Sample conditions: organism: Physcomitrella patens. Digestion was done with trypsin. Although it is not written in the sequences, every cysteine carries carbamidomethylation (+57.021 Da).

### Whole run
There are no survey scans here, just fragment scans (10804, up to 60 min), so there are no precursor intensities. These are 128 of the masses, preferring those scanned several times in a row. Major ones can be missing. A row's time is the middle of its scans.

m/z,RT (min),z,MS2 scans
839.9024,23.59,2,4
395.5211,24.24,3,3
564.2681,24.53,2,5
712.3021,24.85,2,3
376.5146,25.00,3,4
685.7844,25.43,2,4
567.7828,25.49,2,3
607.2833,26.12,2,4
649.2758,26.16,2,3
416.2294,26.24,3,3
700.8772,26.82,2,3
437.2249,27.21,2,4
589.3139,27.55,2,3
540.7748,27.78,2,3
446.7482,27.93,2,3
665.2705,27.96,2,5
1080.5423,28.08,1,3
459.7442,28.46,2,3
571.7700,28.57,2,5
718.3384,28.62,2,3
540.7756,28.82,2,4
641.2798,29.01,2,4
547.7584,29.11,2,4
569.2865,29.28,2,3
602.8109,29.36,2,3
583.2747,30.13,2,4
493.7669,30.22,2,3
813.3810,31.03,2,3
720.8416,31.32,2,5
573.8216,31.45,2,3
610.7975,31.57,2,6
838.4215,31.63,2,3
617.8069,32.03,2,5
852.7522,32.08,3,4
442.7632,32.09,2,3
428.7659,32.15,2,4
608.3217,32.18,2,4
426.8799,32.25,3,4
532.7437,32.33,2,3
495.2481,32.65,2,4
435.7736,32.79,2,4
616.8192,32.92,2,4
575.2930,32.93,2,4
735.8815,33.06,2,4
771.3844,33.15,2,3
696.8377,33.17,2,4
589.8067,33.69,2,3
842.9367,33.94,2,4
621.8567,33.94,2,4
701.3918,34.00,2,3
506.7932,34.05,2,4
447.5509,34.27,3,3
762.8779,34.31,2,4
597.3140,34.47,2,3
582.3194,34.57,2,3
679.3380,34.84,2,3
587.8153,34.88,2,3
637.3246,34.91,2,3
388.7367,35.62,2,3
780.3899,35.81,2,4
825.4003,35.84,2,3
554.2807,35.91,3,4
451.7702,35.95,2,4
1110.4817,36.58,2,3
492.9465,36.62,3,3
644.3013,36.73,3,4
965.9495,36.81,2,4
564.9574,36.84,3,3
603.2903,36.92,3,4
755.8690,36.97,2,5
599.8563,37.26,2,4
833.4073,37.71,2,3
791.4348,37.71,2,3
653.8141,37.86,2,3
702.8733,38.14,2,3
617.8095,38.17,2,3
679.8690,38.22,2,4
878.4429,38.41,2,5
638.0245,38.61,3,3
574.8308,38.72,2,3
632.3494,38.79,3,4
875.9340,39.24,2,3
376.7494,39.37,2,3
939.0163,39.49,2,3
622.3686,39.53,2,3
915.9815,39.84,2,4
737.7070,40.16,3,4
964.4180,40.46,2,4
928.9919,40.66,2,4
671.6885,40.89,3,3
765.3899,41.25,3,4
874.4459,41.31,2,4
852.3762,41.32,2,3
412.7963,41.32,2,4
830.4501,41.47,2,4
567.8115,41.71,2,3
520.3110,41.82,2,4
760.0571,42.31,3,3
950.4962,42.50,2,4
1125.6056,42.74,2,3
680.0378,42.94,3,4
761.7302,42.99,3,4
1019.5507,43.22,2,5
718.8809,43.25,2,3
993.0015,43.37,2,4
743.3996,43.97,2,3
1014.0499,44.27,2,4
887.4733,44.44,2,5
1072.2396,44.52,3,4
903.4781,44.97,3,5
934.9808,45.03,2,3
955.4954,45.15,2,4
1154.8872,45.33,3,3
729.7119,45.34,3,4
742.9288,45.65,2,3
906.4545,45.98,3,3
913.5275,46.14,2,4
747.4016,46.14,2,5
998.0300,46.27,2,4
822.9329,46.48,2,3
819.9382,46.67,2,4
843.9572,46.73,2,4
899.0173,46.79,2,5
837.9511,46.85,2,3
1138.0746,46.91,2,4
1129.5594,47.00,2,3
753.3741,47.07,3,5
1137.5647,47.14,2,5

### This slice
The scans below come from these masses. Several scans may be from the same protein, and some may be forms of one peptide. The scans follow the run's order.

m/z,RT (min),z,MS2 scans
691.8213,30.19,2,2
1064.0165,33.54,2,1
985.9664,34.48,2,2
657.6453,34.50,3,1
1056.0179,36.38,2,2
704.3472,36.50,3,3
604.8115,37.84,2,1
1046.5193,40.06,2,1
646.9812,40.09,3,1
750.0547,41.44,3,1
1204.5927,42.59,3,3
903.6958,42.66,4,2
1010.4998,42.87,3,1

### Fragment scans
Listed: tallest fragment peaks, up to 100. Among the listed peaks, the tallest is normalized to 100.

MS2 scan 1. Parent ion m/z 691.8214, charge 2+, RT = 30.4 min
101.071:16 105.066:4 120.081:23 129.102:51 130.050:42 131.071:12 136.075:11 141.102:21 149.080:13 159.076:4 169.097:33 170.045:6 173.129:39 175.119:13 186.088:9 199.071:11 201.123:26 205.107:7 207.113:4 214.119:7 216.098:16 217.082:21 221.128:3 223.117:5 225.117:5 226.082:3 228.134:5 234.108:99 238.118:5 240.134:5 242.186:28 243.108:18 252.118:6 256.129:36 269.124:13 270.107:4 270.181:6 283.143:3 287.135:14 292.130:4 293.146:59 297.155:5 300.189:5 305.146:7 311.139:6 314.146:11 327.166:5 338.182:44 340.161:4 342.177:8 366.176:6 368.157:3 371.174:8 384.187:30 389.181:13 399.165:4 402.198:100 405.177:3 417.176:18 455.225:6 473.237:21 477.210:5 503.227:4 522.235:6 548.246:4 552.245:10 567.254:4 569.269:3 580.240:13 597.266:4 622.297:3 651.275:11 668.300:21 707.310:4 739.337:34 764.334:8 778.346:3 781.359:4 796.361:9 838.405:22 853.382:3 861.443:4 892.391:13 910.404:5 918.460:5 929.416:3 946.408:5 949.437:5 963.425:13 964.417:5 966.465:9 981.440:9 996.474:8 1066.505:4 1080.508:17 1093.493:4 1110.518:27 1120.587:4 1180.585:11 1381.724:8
Candidate sequences: {"QGTFYAGGQAPASQ": "99%"}
From: Ribulose bisphosphate carboxylase/oxygenase activase, chloroplastic (LOC112286590, A9TBP0, Physcomitrium patens)
Peak annotations: 234.11 y2+; 305.15 y3+; 402.20 y4+; 473.24 y5+; 949.44 y10+; 186.09 b2+; 287.14 b3+; 597.27 b5+; 668.30 b6+; 910.40 b9+; 981.44 b10+; 130.05 y1-NH3+; 216.10 y2-H2O+; 217.08 y2-NH3+; 384.19 y4-H2O+; 455.23 y5-H2O+; 269.12 b3-H2O+; 270.11 b3-NH3+; 417.18 b4-NH3+; 580.24 b5-NH3+; 651.28 b6-NH3+; 707.31 b7-H2O+; 764.33 b8-H2O+; 892.39 b9-H2O+; 963.43 b10-H2O+; 964.42 b10-NH3+; 101.07 a1+; 569.27 a5+; 141.10 internal-AP-CO; 159.08 internal-GT; 169.10 internal-AP; 238.12 internal-PAS-H2O; 240.13 internal-APA; 243.11 internal-GGQ; 256.13 internal-PAS; 283.14 internal-FY-CO; 292.13 internal-YAG; 297.16 internal-QAP; 311.14 internal-FY; 314.15 internal-AGGQ; 327.17 internal-APAS; 120.08 immonium F; 136.08 immonium Y
Likely also present: TVVNQVATNDYR [z=2] - 175.12 y1+; 201.12 b2+; 300.19 b3+; 338.18 y2+; 567.25 y4+; 739.34 y6+; 838.41 y7+; 966.47 y8+; 1080.51 y9+

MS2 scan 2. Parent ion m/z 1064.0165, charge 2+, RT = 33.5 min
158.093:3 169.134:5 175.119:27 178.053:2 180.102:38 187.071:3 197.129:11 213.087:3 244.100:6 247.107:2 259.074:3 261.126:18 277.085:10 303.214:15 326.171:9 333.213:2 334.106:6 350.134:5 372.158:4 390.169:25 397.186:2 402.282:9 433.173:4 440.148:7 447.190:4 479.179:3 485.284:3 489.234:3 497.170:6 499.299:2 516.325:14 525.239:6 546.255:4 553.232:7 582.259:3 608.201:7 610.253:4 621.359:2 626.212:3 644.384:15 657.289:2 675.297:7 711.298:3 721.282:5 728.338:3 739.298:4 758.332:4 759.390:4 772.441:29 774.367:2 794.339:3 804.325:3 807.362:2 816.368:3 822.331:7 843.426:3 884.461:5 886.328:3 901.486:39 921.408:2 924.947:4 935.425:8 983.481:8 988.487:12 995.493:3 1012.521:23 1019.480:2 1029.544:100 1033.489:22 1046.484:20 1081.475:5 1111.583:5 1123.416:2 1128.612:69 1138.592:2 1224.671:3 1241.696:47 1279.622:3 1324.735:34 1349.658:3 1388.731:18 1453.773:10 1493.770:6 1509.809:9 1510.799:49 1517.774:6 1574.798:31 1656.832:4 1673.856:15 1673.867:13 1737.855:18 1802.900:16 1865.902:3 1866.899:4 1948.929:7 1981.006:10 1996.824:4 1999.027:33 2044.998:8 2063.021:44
Candidate sequences: {"LM(+15.99)EYGEM(+15.99)LVQEQQNVKR": "99%"}
From: Ribulose bisphosphate carboxylase/oxygenase activase, chloroplastic (LOC112286590, A9TBP0, Physcomitrium patens)
Peak annotations: 175.12 y1+; 303.21 y2+; 402.28 y3+; 516.33 y4+; 644.38 y5+; 772.44 y6+; 901.49 y7+; 1029.54 y8+; 1128.61 y9+; 1241.70 y10+; 1388.73 y11+; 1517.77 y12+; 759.39 y12++; 1574.80 y13+; 1737.86 y14+; 1866.90 y15+; 261.13 b2+; 390.17 b3+; 553.23 b4+; 610.25 b5+; 739.30 b6+; 886.33 b7+; 158.09 y1-NH3+; 499.30 y4-NH3+; 884.46 y7-NH3+; 1012.52 y8-NH3+; 1111.58 y9-NH3+; 1224.67 y10-NH3+; 1324.74 y11-CH4SO+; 1453.77 y12-CH4SO+; 1510.80 y13-CH4SO+; 1673.86 y14-CH4SO+; 1802.90 y15-CH4SO+; 924.95 y15-H2O++; 197.13 b2-CH4SO+; 326.17 b3-CH4SO+; 372.16 b3-H2O+; 489.23 b4-CH4SO+; 546.26 b5-CH4SO+; 675.30 b6-CH4SO+; 721.28 b6-H2O+; 822.33 b7-CH4SO+; 525.24 a4+; 582.26 a5+; 711.30 a6+; 187.07 internal-GE; 259.07 internal-M(+15.99)E-H2O; 277.09 internal-M(+15.99)E; 334.11 internal-GEM(+15.99); 350.13 internal-EYG; 440.15 internal-M(+15.99)EY; 447.19 internal-GEM(+15.99)L; 479.18 internal-EYGE; 497.17 internal-M(+15.99)EYG

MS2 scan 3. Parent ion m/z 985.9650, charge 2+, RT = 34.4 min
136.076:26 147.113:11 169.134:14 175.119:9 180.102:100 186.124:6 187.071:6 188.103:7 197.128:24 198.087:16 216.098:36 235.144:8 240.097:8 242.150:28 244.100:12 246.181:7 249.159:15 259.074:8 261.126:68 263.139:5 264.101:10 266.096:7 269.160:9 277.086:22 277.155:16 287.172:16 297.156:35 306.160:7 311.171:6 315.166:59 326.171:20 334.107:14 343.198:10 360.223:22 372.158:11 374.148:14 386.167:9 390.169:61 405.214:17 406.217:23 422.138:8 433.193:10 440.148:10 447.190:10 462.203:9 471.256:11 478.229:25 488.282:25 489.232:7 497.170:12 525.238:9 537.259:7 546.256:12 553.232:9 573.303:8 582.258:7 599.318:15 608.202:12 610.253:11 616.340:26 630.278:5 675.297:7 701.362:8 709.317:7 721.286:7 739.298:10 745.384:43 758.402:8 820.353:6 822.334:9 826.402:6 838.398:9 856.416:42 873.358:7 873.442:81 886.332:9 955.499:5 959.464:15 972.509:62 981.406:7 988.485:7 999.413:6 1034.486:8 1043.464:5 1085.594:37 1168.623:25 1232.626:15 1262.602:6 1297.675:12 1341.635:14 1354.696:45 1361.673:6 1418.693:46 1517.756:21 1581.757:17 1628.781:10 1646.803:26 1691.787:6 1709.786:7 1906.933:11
Against scan 2, the neutral mass is about 156.10 Da lighter. Shared peaks include that scan's b2+, b3+, b4+, b5+, b6+ and b7+. Shifted by that mass: scan 2's y2+ to 147.11 (y1+ here), y3+ to 246.18 (y2+ here), y4+ to 360.22 (y3+ here), y5+ to 488.28 (y4+ here), y6+ to 616.34 (y5+ here).
Candidate sequences: {"LM(+15.99)EYGEM(+15.99)LVQEQQNVK": "99%"}
From: Ribulose bisphosphate carboxylase/oxygenase activase, chloroplastic (LOC112286590, A9TBP0, Physcomitrium patens)
Peak annotations: 147.11 y1+; 246.18 y2+; 360.22 y3+; 488.28 y4+; 616.34 y5+; 745.38 y6+; 873.44 y7+; 972.51 y8+; 1085.59 y9+; 1232.63 y10+; 1361.67 y11+; 1418.69 y12+; 1581.76 y13+; 261.13 b2+; 390.17 b3+; 553.23 b4+; 610.25 b5+; 739.30 b6+; 886.33 b7+; 999.41 b8+; 343.20 y3-NH3+; 471.26 y4-NH3+; 599.32 y5-NH3+; 856.42 y7-NH3+; 1168.62 y10-CH4SO+; 1297.68 y11-CH4SO+; 1354.70 y12-CH4SO+; 1517.76 y13-CH4SO+; 1646.80 y14-CH4SO+; 197.13 b2-CH4SO+; 326.17 b3-CH4SO+; 372.16 b3-H2O+; 489.23 b4-CH4SO+; 546.26 b5-CH4SO+; 675.30 b6-CH4SO+; 721.29 b6-H2O+; 822.33 b7-CH4SO+; 981.41 b8-H2O+; 1034.49 b9-CH4SO+; 525.24 a4+; 582.26 a5+; 187.07 internal-GE; 259.07 internal-M(+15.99)E-H2O; 277.09 internal-M(+15.99)E; 334.11 internal-GEM(+15.99); 386.17 internal-QEQ; 422.14 internal-M(+15.99)EY-H2O; 440.15 internal-M(+15.99)EY; 447.19 internal-GEM(+15.99)L; 497.17 internal-M(+15.99)EYG; 136.08 immonium Y

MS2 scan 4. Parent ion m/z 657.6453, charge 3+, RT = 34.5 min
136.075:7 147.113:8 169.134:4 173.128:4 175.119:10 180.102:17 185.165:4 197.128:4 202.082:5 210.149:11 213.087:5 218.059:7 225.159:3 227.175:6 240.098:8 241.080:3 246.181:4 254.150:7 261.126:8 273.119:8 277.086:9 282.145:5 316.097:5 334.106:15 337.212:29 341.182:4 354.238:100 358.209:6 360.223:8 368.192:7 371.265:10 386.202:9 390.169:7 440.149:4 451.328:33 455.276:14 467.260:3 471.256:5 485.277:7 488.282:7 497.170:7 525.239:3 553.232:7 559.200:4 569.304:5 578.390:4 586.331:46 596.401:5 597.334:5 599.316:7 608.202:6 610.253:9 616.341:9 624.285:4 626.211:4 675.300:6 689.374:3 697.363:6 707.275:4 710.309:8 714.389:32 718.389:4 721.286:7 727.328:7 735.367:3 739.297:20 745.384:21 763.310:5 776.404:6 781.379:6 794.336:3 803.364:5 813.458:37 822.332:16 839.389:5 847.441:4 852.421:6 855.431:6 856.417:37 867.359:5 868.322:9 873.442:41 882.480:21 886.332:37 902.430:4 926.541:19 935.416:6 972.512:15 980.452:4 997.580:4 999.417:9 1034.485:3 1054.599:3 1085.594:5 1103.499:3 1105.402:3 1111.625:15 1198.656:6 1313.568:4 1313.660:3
Same neutral mass as scan 3, in a different charge state and at about the same time. Recurring here: scan 3's y2+, y3+, y4+, y5+, y6+, y7+, y8+ and y9+.
Candidate sequences: {"LM(+15.99)EYGEM(+15.99)LVQEQQNVK": "99%"}
From: Ribulose bisphosphate carboxylase/oxygenase activase, chloroplastic (LOC112286590, A9TBP0, Physcomitrium patens)
Peak annotations: 147.11 y1+; 246.18 y2+; 360.22 y3+; 488.28 y4+; 616.34 y5+; 745.38 y6+; 873.44 y7+; 972.51 y8+; 1085.59 y9+; 261.13 b2+; 390.17 b3+; 553.23 b4+; 610.25 b5+; 739.30 b6+; 886.33 b7+; 999.42 b8+; 471.26 y4-NH3+; 599.32 y5-NH3+; 855.43 y7-H2O+; 856.42 y7-NH3+; 197.13 b2-CH4SO+; 675.30 b6-CH4SO+; 721.29 b6-H2O+; 822.33 b7-CH4SO+; 868.32 b7-H2O+; 935.42 b8-CH4SO+; 1034.49 b9-CH4SO+; 525.24 a4+; 316.10 internal-GEM(+15.99)-H2O; 334.11 internal-GEM(+15.99); 440.15 internal-M(+15.99)EY; 497.17 internal-M(+15.99)EYG; 136.08 immonium Y

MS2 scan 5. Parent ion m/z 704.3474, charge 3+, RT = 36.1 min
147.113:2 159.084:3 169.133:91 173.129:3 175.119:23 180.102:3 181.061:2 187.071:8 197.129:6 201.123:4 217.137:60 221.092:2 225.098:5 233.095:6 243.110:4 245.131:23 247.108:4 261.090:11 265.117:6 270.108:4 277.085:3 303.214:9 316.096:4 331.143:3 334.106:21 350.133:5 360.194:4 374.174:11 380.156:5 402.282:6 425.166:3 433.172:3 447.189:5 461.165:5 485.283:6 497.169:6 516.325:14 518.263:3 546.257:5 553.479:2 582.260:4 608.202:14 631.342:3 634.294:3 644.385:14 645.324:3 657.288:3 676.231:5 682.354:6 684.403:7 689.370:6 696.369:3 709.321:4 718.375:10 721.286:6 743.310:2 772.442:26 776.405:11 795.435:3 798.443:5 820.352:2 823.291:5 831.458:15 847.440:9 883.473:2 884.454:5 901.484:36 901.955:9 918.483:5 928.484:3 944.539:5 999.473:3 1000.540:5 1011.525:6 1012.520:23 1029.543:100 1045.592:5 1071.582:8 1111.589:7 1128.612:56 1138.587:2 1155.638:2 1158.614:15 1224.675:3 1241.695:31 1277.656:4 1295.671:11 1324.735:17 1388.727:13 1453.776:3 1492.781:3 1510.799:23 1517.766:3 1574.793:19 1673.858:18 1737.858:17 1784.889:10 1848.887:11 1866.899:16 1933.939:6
Relative to scan 2, this peptide measures about 16.00 Da lighter. Shared peaks include scan 2's y8+, y9+, y10+, y11+, y12+, y13+, y14+ and y15+. Moved by the same mass: that scan's b2+ to 245.13, b3+ to 374.17.
Candidate sequences: {"LMEYGEM(+15.99)LVQEQQNVKR": "99%"}
From: Ribulose bisphosphate carboxylase/oxygenase activase, chloroplastic (LOC112286590, A9TBP0, Physcomitrium patens)
Peak annotations: 175.12 y1+; 303.21 y2+; 402.28 y3+; 516.33 y4+; 644.39 y5+; 772.44 y6+; 901.48 y7+; 1029.54 y8+; 1128.61 y9+; 1241.70 y10+; 1388.73 y11+; 1517.77 y12+; 1574.79 y13+; 1737.86 y14+; 1866.90 y15+; 999.47 y16++; 245.13 b2+; 374.17 b3+; 883.47 y7-H2O+; 884.45 y7-NH3+; 1011.53 y8-H2O+; 1012.52 y8-NH3+; 1111.59 y9-NH3+; 1224.68 y10-NH3+; 1324.74 y11-CH4SO+; 1453.78 y12-CH4SO+; 1510.80 y13-CH4SO+; 1673.86 y14-CH4SO+; 1848.89 y15-H2O+; 1933.94 y16-CH4SO+; 217.14 a2+; 187.07 internal-GE; 221.09 internal-YG; 233.10 internal-ME-CO; 243.11 internal-QN; 261.09 internal-ME; 277.09 internal-EM(+15.99); 316.10 internal-GEM(+15.99)-H2O; 334.11 internal-GEM(+15.99); 350.13 internal-EYG; 360.19 internal-M(+15.99)LV; 447.19 internal-GEM(+15.99)L; 497.17 internal-YGEM(+15.99)

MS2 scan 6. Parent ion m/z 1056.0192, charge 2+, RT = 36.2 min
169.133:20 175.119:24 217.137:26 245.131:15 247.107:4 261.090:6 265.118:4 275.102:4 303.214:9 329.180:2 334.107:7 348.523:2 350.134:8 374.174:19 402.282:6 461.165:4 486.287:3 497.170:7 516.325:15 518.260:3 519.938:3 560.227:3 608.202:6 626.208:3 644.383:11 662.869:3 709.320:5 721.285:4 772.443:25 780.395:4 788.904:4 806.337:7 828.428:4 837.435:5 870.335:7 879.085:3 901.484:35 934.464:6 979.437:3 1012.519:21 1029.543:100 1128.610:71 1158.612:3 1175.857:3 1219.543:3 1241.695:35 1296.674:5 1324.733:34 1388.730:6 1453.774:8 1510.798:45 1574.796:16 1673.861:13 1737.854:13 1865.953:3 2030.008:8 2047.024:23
Same neutral mass as scan 5, at another charge and at about the same time. The peaks in common include that scan's y6+, y7+, y8+, y9+, y10+, y11+, y13+ and y14+.
Candidate sequences: {"LMEYGEM(+15.99)LVQEQQNVKR": "99%"}
From: Ribulose bisphosphate carboxylase/oxygenase activase, chloroplastic (LOC112286590, A9TBP0, Physcomitrium patens)
Peak annotations: 175.12 y1+; 303.21 y2+; 402.28 y3+; 516.33 y4+; 644.38 y5+; 772.44 y6+; 901.48 y7+; 1029.54 y8+; 1128.61 y9+; 1241.70 y10+; 1388.73 y11+; 1574.80 y13+; 1737.85 y14+; 245.13 b2+; 374.17 b3+; 870.34 b7+; 1012.52 y8-NH3+; 1324.73 y11-CH4SO+; 1453.77 y12-CH4SO+; 1510.80 y13-CH4SO+; 1673.86 y14-CH4SO+; 806.34 b7-CH4SO+; 217.14 a2+; 261.09 internal-ME; 334.11 internal-GEM(+15.99); 350.13 internal-EYG; 497.17 internal-YGEM(+15.99)

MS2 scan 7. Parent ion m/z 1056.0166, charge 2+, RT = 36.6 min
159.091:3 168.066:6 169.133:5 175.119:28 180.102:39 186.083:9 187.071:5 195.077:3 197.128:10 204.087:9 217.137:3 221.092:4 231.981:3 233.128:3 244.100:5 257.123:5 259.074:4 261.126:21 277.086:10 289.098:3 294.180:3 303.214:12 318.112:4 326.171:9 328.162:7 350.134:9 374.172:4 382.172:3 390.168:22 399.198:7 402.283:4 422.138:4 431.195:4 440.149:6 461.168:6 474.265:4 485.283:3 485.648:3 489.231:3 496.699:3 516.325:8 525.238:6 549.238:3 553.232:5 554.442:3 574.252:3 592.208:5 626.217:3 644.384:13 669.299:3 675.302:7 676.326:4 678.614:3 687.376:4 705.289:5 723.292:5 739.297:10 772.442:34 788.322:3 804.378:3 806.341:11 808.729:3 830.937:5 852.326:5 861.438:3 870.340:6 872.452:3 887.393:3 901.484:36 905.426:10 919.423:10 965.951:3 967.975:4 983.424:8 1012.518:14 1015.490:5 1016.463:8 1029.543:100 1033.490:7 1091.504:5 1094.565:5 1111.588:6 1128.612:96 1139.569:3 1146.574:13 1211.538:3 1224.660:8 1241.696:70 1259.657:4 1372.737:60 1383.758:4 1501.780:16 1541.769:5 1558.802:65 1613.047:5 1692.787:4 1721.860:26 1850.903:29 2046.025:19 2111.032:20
Same neutral mass as scan 5, in a different charge state and at about the same time. A modification may sit on another residue here, which would move the fragments between the two sites. Shared peaks include that scan's y3+, y4+, y5+, y6+, y7+, y8+, y9+ and y10+.
Candidate sequences: {"LM(+15.99)EYGEMLVQEQQNVKR": "99%"}
From: Ribulose bisphosphate carboxylase/oxygenase activase, chloroplastic (LOC112286590, A9TBP0, Physcomitrium patens)
Peak annotations: 175.12 y1+; 303.21 y2+; 402.28 y3+; 516.33 y4+; 644.38 y5+; 772.44 y6+; 901.48 y7+; 1029.54 y8+; 1128.61 y9+; 1241.70 y10+; 1372.74 y11+; 1501.78 y12+; 1558.80 y13+; 1721.86 y14+; 861.44 y14++; 1850.90 y15+; 261.13 b2+; 390.17 b3+; 553.23 b4+; 739.30 b6+; 870.34 b7+; 983.42 b8+; 1012.52 y8-NH3+; 1111.59 y9-NH3+; 1224.66 y10-NH3+; 1541.77 y13-NH3+; 197.13 b2-CH4SO+; 326.17 b3-CH4SO+; 489.23 b4-CH4SO+; 675.30 b6-CH4SO+; 806.34 b7-CH4SO+; 852.33 b7-H2O+; 919.42 b8-CH4SO+; 525.24 a4+; 2111.03 precursor+; 187.07 internal-GE; 221.09 internal-YG; 257.12 internal-QQ; 259.07 internal-M(+15.99)E-H2O; 277.09 internal-M(+15.99)E; 318.11 internal-GEM; 350.13 internal-EYG; 374.17 internal-EML; 422.14 internal-M(+15.99)EY-H2O; 431.20 internal-GEML; 440.15 internal-M(+15.99)EY

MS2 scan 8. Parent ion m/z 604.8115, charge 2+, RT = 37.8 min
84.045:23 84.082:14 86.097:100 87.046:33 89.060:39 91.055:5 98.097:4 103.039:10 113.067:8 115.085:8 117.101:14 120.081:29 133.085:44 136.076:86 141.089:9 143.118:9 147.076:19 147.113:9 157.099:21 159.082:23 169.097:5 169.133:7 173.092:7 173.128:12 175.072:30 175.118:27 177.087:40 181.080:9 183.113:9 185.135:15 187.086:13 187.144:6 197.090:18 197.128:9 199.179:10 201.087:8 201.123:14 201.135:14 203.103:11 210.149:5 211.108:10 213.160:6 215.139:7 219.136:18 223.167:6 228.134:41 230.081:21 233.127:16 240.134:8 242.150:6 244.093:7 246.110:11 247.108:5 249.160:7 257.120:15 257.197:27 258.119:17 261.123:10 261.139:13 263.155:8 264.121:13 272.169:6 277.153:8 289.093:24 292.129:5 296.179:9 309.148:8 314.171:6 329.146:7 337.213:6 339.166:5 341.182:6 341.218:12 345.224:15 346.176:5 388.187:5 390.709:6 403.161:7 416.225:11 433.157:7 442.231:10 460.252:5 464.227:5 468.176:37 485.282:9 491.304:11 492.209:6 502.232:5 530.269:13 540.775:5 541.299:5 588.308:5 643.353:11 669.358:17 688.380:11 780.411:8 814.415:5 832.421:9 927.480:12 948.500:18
Candidate sequences: {"VQLAEQYLSSA": "99%"}
From: Ribulose bisphosphate carboxylase/oxygenase activase, chloroplastic (LOC112286590, A9TBP0, Physcomitrium patens)
Peak annotations: 177.09 y2+; 264.12 y3+; 228.13 b2+; 341.22 b3+; 541.30 b5+; 669.36 b6+; 832.42 b7+; 246.11 y3-H2O+; 211.11 b2-NH3+; 814.42 b7-H2O+; 927.48 b8-H2O+; 314.17 internal-LAE; 329.15 internal-AEQ; 442.23 internal-QLAE; 492.21 internal-AEQY; 84.05 immonium E-H2O; 86.10 immonium L/I; 136.08 immonium Y

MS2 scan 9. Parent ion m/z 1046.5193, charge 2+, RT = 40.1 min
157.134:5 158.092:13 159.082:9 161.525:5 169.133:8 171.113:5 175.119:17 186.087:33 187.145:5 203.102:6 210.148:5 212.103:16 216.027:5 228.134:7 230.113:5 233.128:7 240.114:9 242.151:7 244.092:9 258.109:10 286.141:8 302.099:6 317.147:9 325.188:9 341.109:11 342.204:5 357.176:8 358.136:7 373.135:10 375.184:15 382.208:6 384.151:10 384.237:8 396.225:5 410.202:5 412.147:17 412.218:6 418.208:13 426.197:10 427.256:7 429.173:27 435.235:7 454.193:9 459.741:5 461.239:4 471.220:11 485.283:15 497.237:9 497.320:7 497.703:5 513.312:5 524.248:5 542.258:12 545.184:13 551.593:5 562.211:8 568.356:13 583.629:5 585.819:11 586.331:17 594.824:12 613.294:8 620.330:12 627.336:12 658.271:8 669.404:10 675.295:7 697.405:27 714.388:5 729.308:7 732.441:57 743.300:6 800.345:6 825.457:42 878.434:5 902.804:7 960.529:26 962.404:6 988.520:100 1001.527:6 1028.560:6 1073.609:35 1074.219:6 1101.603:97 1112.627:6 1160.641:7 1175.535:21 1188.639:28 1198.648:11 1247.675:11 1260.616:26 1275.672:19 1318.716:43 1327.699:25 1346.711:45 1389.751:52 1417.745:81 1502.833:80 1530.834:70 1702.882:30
Candidate sequences: {"RVQLAEQYLSSAALGDANAD": "99%"}
From: Ribulose bisphosphate carboxylase/oxygenase activase, chloroplastic (LOC112286590, A9TBP0, Physcomitrium patens)
Peak annotations: 562.21 y6+; 675.30 y7+; 384.24 b3+; 497.32 b4+; 568.36 b5+; 697.41 b6+; 825.46 b7+; 988.52 b8+; 1101.60 b9+; 1188.64 b10+; 594.82 b10++; 1275.67 b11+; 1346.71 b12+; 1417.75 b13+; 1530.83 b14+; 1702.88 b16+; 302.10 y3-NH3+; 373.14 y4-NH3+; 545.18 y6-NH3+; 658.27 y7-NH3+; 729.31 y8-NH3+; 800.35 y9-NH3+; 585.82 b10-H2O++; 669.40 a6+; 960.53 a8+; 1073.61 a9+; 1160.64 a10+; 1247.68 a11+; 1318.72 a12+; 1389.75 a13+; 1502.83 a14+; 158.09 internal-AN-CO; 171.11 internal-LG; 186.09 internal-AN; 212.10 internal-SAA-H2O; 228.13 internal-VQ; 230.11 internal-SAA; 242.15 internal-QL; 244.09 internal-GDA; 258.11 internal-EQ; 286.14 internal-LGD; 317.15 internal-SSAA; 357.18 internal-ALGD; 358.14 internal-GDAN

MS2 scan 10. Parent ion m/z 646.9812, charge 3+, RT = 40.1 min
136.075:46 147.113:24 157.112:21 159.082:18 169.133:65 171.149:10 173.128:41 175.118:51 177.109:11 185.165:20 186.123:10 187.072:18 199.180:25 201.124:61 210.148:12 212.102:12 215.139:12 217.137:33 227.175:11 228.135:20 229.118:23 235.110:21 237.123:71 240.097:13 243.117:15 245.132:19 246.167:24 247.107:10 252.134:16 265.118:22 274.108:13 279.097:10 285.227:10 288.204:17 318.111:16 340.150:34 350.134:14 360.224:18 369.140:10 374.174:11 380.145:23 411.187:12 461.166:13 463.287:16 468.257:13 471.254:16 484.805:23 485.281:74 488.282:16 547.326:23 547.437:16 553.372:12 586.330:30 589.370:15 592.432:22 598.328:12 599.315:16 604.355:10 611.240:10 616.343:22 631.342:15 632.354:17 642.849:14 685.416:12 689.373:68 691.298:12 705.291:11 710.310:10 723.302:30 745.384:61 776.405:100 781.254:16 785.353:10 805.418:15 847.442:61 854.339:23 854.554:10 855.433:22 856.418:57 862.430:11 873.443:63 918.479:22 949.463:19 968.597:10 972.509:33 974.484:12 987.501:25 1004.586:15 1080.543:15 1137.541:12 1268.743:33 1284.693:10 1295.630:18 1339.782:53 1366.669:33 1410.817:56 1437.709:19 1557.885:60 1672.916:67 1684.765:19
Compared with scan 4, the neutral mass is about 31.99 Da lighter. The peaks in common include scan 4's y1+, y3+, y4+, y5+, y6+, y7+ and y8+. Shifted by that mass: scan 4's b7+ to 854.34.
Candidate sequences: {"LMEYGEMLVQEQQNVK": "99%"}
From: Ribulose bisphosphate carboxylase/oxygenase activase, chloroplastic (LOC112286590, A9TBP0, Physcomitrium patens)
Peak annotations: 147.11 y1+; 360.22 y3+; 488.28 y4+; 616.34 y5+; 745.38 y6+; 873.44 y7+; 972.51 y8+; 245.13 b2+; 374.17 b3+; 723.30 b6+; 854.34 b7+; 471.25 y4-NH3+; 599.32 y5-NH3+; 855.43 y7-H2O+; 856.42 y7-NH3+; 705.29 b6-H2O+; 217.14 a2+; 318.11 internal-GEM; 350.13 internal-EYG; 136.08 immonium Y

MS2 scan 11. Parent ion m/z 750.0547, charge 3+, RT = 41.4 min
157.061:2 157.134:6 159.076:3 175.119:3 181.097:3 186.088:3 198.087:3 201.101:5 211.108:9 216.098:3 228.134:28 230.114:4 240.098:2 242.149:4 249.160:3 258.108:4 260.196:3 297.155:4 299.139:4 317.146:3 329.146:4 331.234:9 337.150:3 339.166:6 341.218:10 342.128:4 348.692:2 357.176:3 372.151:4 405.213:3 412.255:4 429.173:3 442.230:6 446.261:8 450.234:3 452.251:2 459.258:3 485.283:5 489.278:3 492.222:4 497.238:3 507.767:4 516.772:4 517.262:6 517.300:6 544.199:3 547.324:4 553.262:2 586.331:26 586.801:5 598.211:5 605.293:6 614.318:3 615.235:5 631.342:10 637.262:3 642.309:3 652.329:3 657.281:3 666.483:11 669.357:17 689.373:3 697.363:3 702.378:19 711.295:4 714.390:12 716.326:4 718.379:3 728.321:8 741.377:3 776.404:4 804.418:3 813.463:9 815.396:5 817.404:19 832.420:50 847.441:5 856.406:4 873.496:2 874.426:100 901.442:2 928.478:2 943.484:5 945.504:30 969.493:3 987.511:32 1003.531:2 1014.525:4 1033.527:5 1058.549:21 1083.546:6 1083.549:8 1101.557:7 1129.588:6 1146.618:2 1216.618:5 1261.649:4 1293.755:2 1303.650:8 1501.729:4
Compared with scan 8, the neutral mass is about 1039.53 Da heavier. The peaks in common include scan 8's b2+, b3+, b6+ and b7+. Shifted by that mass: scan 8's y2+ to 1216.62 (y13+ here), y3+ to 1303.65 (y14+ here).
Candidate sequences: {"VQLAEQYLSSAALGDANADAIK": "99%"}
From: Ribulose bisphosphate carboxylase/oxygenase activase, chloroplastic (LOC112286590, A9TBP0, Physcomitrium patens)
Peak annotations: 260.20 y2+; 331.23 y3+; 446.26 y4+; 517.30 y5+; 631.34 y6+; 702.38 y7+; 817.40 y8+; 874.43 y9+; 987.51 y10+; 1058.55 y11+; 1129.59 y12+; 1216.62 y13+; 1303.65 y14+; 652.33 y14++; 228.13 b2+; 341.22 b3+; 412.26 b4+; 669.36 b6+; 832.42 b7+; 945.50 b8+; 1261.65 b12+; 614.32 y6-NH3+; 969.49 y10-H2O+; 211.11 b2-NH3+; 815.40 b7-NH3+; 928.48 b8-NH3+; 1014.53 b9-H2O+; 1101.56 b10-H2O+; 159.08 internal-SA; 186.09 internal-AN; 230.11 internal-SAA; 240.10 internal-EQ-H2O; 242.15 internal-QL; 258.11 internal-EQ; 317.15 internal-SSAA; 329.15 internal-AEQ; 357.18 internal-ALGD; 372.15 internal-DANA; 405.21 internal-QYL; 442.23 internal-QLAE

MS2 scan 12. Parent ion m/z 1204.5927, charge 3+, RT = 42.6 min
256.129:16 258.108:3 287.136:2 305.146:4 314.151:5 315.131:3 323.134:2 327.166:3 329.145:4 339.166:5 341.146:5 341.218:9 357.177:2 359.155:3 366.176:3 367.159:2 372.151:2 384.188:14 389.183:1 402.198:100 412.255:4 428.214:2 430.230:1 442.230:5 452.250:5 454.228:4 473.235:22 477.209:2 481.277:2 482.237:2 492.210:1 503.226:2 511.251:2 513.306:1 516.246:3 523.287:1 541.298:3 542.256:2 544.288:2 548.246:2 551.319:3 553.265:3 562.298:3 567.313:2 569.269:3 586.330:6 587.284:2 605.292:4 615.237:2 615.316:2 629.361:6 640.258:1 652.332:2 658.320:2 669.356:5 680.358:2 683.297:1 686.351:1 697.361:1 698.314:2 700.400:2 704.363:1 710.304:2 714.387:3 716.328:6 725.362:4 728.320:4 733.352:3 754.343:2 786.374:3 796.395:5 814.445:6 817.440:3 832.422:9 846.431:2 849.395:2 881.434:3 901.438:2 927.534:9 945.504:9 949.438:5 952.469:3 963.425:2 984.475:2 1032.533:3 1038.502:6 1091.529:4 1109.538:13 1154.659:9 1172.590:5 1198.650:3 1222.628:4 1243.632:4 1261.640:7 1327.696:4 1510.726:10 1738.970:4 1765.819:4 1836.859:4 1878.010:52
Relative to scan 11, the neutral mass is about 1363.61 Da heavier. Recurring here: scan 11's b3+, b4+, b6+, b7+, b8+ and b12+.
Candidate sequences: {"VQLAEQYLSSAALGDANADAIKQGTFYAGGQAPASQ": "90%"}
From: Ribulose bisphosphate carboxylase/oxygenase activase, chloroplastic (LOC112286590, A9TBP0, Physcomitrium patens)
Peak annotations: 305.15 y3+; 402.20 y4+; 473.24 y5+; 658.32 y7+; 786.37 y9+; 949.44 y10+; 1510.73 y15+; 341.22 b3+; 412.26 b4+; 541.30 b5+; 669.36 b6+; 832.42 b7+; 945.50 b8+; 1032.53 b9+; 1261.64 b12+; 287.14 y3-H2O+; 384.19 y4-H2O+; 698.31 y8-NH3+; 523.29 b5-H2O+; 652.33 b6-NH3+; 1172.59 b11-H2O+; 1243.63 b12-H2O+; 513.31 a5+; 256.13 internal-PAS; 258.11 internal-EQ; 327.17 internal-APAS; 329.15 internal-AEQ; 357.18 internal-ALGD; 372.15 internal-DANA; 442.23 internal-QLAE; 492.21 internal-AEQY

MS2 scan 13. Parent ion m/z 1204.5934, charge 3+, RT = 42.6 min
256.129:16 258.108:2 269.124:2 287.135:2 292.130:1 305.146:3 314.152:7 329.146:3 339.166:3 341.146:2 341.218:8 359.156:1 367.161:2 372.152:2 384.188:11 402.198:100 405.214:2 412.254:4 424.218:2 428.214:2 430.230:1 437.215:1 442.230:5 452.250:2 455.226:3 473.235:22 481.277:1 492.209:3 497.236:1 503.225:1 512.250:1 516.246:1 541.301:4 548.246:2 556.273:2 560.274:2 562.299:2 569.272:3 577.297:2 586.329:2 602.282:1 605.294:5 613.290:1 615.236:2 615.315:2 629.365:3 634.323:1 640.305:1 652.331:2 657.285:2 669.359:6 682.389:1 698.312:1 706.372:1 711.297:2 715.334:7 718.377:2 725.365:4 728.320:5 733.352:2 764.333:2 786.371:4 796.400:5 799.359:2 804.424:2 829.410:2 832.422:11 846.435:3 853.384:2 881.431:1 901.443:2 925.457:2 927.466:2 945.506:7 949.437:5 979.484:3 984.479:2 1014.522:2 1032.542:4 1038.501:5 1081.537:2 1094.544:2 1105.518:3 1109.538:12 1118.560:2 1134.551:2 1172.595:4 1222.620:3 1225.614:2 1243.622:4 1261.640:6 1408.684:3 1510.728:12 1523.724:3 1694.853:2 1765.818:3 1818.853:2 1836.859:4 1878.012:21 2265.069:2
The same precursor as scan 12 and at about the same time. Shared peaks include scan 12's b9+, b12+, y3+, y4+, y5+, y9+, y10+ and y15+.
Candidate sequences: {"VQLAEQYLSSAALGDANADAIKQGTFYAGGQAPASQ": "90%"}
From: Ribulose bisphosphate carboxylase/oxygenase activase, chloroplastic (LOC112286590, A9TBP0, Physcomitrium patens)
Peak annotations: 305.15 y3+; 402.20 y4+; 473.24 y5+; 715.33 y8+; 786.37 y9+; 949.44 y10+; 1510.73 y15+; 1694.85 y17+; 341.22 b3+; 412.25 b4+; 541.30 b5+; 669.36 b6+; 832.42 b7+; 945.51 b8+; 1032.54 b9+; 1261.64 b12+; 287.14 y3-H2O+; 384.19 y4-H2O+; 455.23 y5-H2O+; 640.31 y7-H2O+; 698.31 y8-NH3+; 652.33 b6-NH3+; 1014.52 b9-H2O+; 1172.60 b11-H2O+; 1243.62 b12-H2O+; 804.42 a7+; 256.13 internal-PAS; 258.11 internal-EQ; 292.13 internal-QY; 329.15 internal-AEQ; 372.15 internal-DANA; 405.21 internal-QYL; 442.23 internal-QLAE; 492.21 internal-AEQY

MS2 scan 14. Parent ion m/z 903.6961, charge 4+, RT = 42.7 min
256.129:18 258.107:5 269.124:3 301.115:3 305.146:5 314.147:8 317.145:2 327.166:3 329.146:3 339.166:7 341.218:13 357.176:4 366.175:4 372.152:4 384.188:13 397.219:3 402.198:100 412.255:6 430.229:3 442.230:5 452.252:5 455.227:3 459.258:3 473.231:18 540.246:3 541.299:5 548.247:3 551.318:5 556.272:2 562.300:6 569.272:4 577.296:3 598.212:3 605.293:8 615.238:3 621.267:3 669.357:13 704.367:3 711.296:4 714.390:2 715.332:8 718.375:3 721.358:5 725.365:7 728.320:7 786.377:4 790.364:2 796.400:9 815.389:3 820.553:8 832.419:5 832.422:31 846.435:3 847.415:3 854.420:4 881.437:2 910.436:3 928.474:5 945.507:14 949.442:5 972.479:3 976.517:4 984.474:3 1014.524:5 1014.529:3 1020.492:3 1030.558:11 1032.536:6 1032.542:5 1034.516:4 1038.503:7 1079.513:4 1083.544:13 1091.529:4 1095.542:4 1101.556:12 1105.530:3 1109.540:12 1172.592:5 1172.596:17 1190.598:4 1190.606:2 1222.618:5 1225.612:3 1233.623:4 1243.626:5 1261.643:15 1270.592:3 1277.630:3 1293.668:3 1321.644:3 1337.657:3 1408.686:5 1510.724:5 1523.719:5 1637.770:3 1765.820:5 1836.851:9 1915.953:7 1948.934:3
Same neutral mass as scan 12, in a different charge state and at about the same time. The peaks in common include that scan's b9+, b12+, y3+, y4+, y5+, y9+, y10+ and y15+.
Candidate sequences: {"VQLAEQYLSSAALGDANADAIKQGTFYAGGQAPASQ": "90%"}
From: Ribulose bisphosphate carboxylase/oxygenase activase, chloroplastic (LOC112286590, A9TBP0, Physcomitrium patens)
Peak annotations: 305.15 y3+; 402.20 y4+; 473.23 y5+; 715.33 y8+; 786.38 y9+; 949.44 y10+; 1510.72 y15+; 341.22 b3+; 412.26 b4+; 541.30 b5+; 669.36 b6+; 832.42 b7+; 945.51 b8+; 1032.54 b9+; 1190.61 b11+; 1261.64 b12+; 384.19 y4-H2O+; 455.23 y5-H2O+; 815.39 b7-NH3+; 928.47 b8-NH3+; 1014.52 b9-H2O+; 1101.56 b10-H2O+; 1172.60 b11-H2O+; 1243.63 b12-H2O+; 256.13 internal-PAS; 258.11 internal-EQ; 301.12 internal-DAN; 314.15 internal-AGGQ; 317.15 internal-SSAA; 327.17 internal-APAS; 329.15 internal-AEQ; 357.18 internal-ALGD; 372.15 internal-DANA; 442.23 internal-QLAE

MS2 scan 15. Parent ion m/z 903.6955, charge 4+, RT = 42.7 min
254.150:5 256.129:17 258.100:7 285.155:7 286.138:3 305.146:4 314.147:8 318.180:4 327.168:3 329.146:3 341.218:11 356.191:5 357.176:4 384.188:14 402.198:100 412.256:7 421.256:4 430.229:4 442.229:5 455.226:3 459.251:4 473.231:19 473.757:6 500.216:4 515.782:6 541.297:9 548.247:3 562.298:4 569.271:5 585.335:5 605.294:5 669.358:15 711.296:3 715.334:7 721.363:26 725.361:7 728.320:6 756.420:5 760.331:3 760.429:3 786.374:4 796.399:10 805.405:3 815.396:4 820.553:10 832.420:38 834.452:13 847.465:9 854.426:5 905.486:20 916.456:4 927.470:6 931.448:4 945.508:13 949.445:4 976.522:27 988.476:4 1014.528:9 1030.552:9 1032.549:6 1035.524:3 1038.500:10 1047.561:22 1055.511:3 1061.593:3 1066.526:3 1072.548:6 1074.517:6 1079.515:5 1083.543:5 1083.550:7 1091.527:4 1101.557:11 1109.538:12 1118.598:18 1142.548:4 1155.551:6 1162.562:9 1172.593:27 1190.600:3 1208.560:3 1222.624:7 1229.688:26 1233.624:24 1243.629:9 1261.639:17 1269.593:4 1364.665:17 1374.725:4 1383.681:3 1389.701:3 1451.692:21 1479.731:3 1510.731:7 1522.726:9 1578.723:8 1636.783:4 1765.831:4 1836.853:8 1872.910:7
The same precursor as scan 14 and at about the same time. Shared peaks include that scan's b12+, y3+, y4+, y5+, y8+, y9+, y10+ and y15+.
Candidate sequences: {"VQLAEQYLSSAALGDANADAIKQGTFYAGGQAPASQ": "90%"}
From: Ribulose bisphosphate carboxylase/oxygenase activase, chloroplastic (LOC112286590, A9TBP0, Physcomitrium patens)
Peak annotations: 305.15 y3+; 402.20 y4+; 473.23 y5+; 715.33 y8+; 786.37 y9+; 949.45 y10+; 1510.73 y15+; 341.22 b3+; 412.26 b4+; 541.30 b5+; 669.36 b6+; 832.42 b7+; 945.51 b8+; 1190.60 b11+; 1261.64 b12+; 1374.73 b13+; 384.19 y4-H2O+; 455.23 y5-H2O+; 815.40 b7-NH3+; 1014.53 b9-H2O+; 1101.56 b10-H2O+; 1172.59 b11-H2O+; 1243.63 b12-H2O+; 256.13 internal-PAS; 286.14 internal-LGD; 314.15 internal-AGGQ; 327.17 internal-APAS; 329.15 internal-AEQ; 357.18 internal-ALGD; 442.23 internal-QLAE

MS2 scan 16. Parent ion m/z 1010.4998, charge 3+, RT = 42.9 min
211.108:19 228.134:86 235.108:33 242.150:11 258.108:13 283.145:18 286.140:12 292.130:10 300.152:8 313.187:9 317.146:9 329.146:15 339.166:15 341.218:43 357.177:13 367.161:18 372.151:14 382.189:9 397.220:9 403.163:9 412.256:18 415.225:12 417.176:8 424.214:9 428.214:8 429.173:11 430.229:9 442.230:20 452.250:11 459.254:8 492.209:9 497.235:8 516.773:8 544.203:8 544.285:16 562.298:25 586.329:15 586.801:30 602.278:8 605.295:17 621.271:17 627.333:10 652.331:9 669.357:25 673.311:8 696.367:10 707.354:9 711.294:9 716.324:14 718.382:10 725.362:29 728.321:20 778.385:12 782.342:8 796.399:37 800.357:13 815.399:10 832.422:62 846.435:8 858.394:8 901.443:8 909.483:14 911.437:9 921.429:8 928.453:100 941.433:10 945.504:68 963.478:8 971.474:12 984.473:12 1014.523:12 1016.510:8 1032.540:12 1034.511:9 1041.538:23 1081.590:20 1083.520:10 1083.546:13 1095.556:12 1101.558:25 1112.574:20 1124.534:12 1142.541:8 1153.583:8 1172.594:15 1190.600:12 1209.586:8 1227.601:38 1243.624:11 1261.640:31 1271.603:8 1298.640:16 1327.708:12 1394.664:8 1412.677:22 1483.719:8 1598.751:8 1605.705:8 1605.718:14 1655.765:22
Against scan 15, the neutral mass is about 582.28 Da lighter. Recurring here: scan 15's b3+, b4+, b6+, b7+, b8+, b11+ and b12+. Shifted by that mass: that scan's y10+ to 367.16 (y4+ here), y15+ to 928.45 (y9+ here).
Candidate sequences: {"VQLAEQYLSSAALGDANADAIKQGTFYAGG": "99%"}
From: Ribulose bisphosphate carboxylase/oxygenase activase, chloroplastic (LOC112286590, A9TBP0, Physcomitrium patens)
Peak annotations: 367.16 y4+; 800.36 y8+; 928.45 y9+; 1041.54 y10+; 1112.57 y11+; 1227.60 y12+; 1298.64 y13+; 1412.68 y14+; 1483.72 y15+; 1598.75 y16+; 1655.77 y17+; 228.13 b2+; 341.22 b3+; 412.26 b4+; 669.36 b6+; 832.42 b7+; 945.50 b8+; 1032.54 b9+; 1190.60 b11+; 1261.64 b12+; 782.34 y8-H2O+; 1095.56 y11-NH3+; 1209.59 y12-H2O+; 605.30 y12-H2O++; 1394.66 y14-H2O+; 211.11 b2-NH3+; 652.33 b6-NH3+; 815.40 b7-NH3+; 1014.52 b9-H2O+; 1101.56 b10-H2O+; 1172.59 b11-H2O+; 1243.62 b12-H2O+; 235.11 internal-YA; 242.15 internal-QL; 258.11 internal-EQ; 286.14 internal-LGD; 292.13 internal-QY; 313.19 internal-QLA; 317.15 internal-SSAA; 329.15 internal-AEQ; 357.18 internal-ALGD; 372.15 internal-DANA; 442.23 internal-QLAE; 492.21 internal-AEQY

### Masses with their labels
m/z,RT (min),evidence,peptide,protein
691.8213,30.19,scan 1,QGTFYAGGQAPASQ,"Ribulose bisphosphate carboxylase/oxygenase activase, chloroplastic (A9TBP0)"
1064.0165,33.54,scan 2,LM(+15.99)EYGEM(+15.99)LVQEQQNVKR,"Ribulose bisphosphate carboxylase/oxygenase activase, chloroplastic (A9TBP0)"
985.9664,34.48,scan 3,LM(+15.99)EYGEM(+15.99)LVQEQQNVK,"Ribulose bisphosphate carboxylase/oxygenase activase, chloroplastic (A9TBP0)"
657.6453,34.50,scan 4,LM(+15.99)EYGEM(+15.99)LVQEQQNVK,"Ribulose bisphosphate carboxylase/oxygenase activase, chloroplastic (A9TBP0)"
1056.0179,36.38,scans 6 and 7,LM(+15.99)EYGEMLVQEQQNVKR,"Ribulose bisphosphate carboxylase/oxygenase activase, chloroplastic (A9TBP0)"
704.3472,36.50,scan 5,LMEYGEM(+15.99)LVQEQQNVKR,"Ribulose bisphosphate carboxylase/oxygenase activase, chloroplastic (A9TBP0)"
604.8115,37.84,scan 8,VQLAEQYLSSA,"Ribulose bisphosphate carboxylase/oxygenase activase, chloroplastic (A9TBP0)"
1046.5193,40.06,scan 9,RVQLAEQYLSSAALGDANAD,"Ribulose bisphosphate carboxylase/oxygenase activase, chloroplastic (A9TBP0)"
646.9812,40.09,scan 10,LMEYGEMLVQEQQNVK,"Ribulose bisphosphate carboxylase/oxygenase activase, chloroplastic (A9TBP0)"
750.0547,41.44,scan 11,VQLAEQYLSSAALGDANADAIK,"Ribulose bisphosphate carboxylase/oxygenase activase, chloroplastic (A9TBP0)"
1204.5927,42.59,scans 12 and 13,VQLAEQYLSSAALGDANADAIKQGTFYAGGQAPASQ,"Ribulose bisphosphate carboxylase/oxygenase activase, chloroplastic (A9TBP0)"
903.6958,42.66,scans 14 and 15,VQLAEQYLSSAALGDANADAIKQGTFYAGGQAPASQ,"Ribulose bisphosphate carboxylase/oxygenase activase, chloroplastic (A9TBP0)"
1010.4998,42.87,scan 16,VQLAEQYLSSAALGDANADAIKQGTFYAGG,"Ribulose bisphosphate carboxylase/oxygenase activase, chloroplastic (A9TBP0)"

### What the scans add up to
- Scans 1, 2, 3, 4, 5, 6, 7, 8, 9, 10, 11, 12, 13, 14, 15 and 16: 8 peptides of Ribulose bisphosphate carboxylase/oxygenase activase, chloroplastic (LOC112286590, A9TBP0, Physcomitrium patens). These scans cover residues 393-445 of its 445 residues.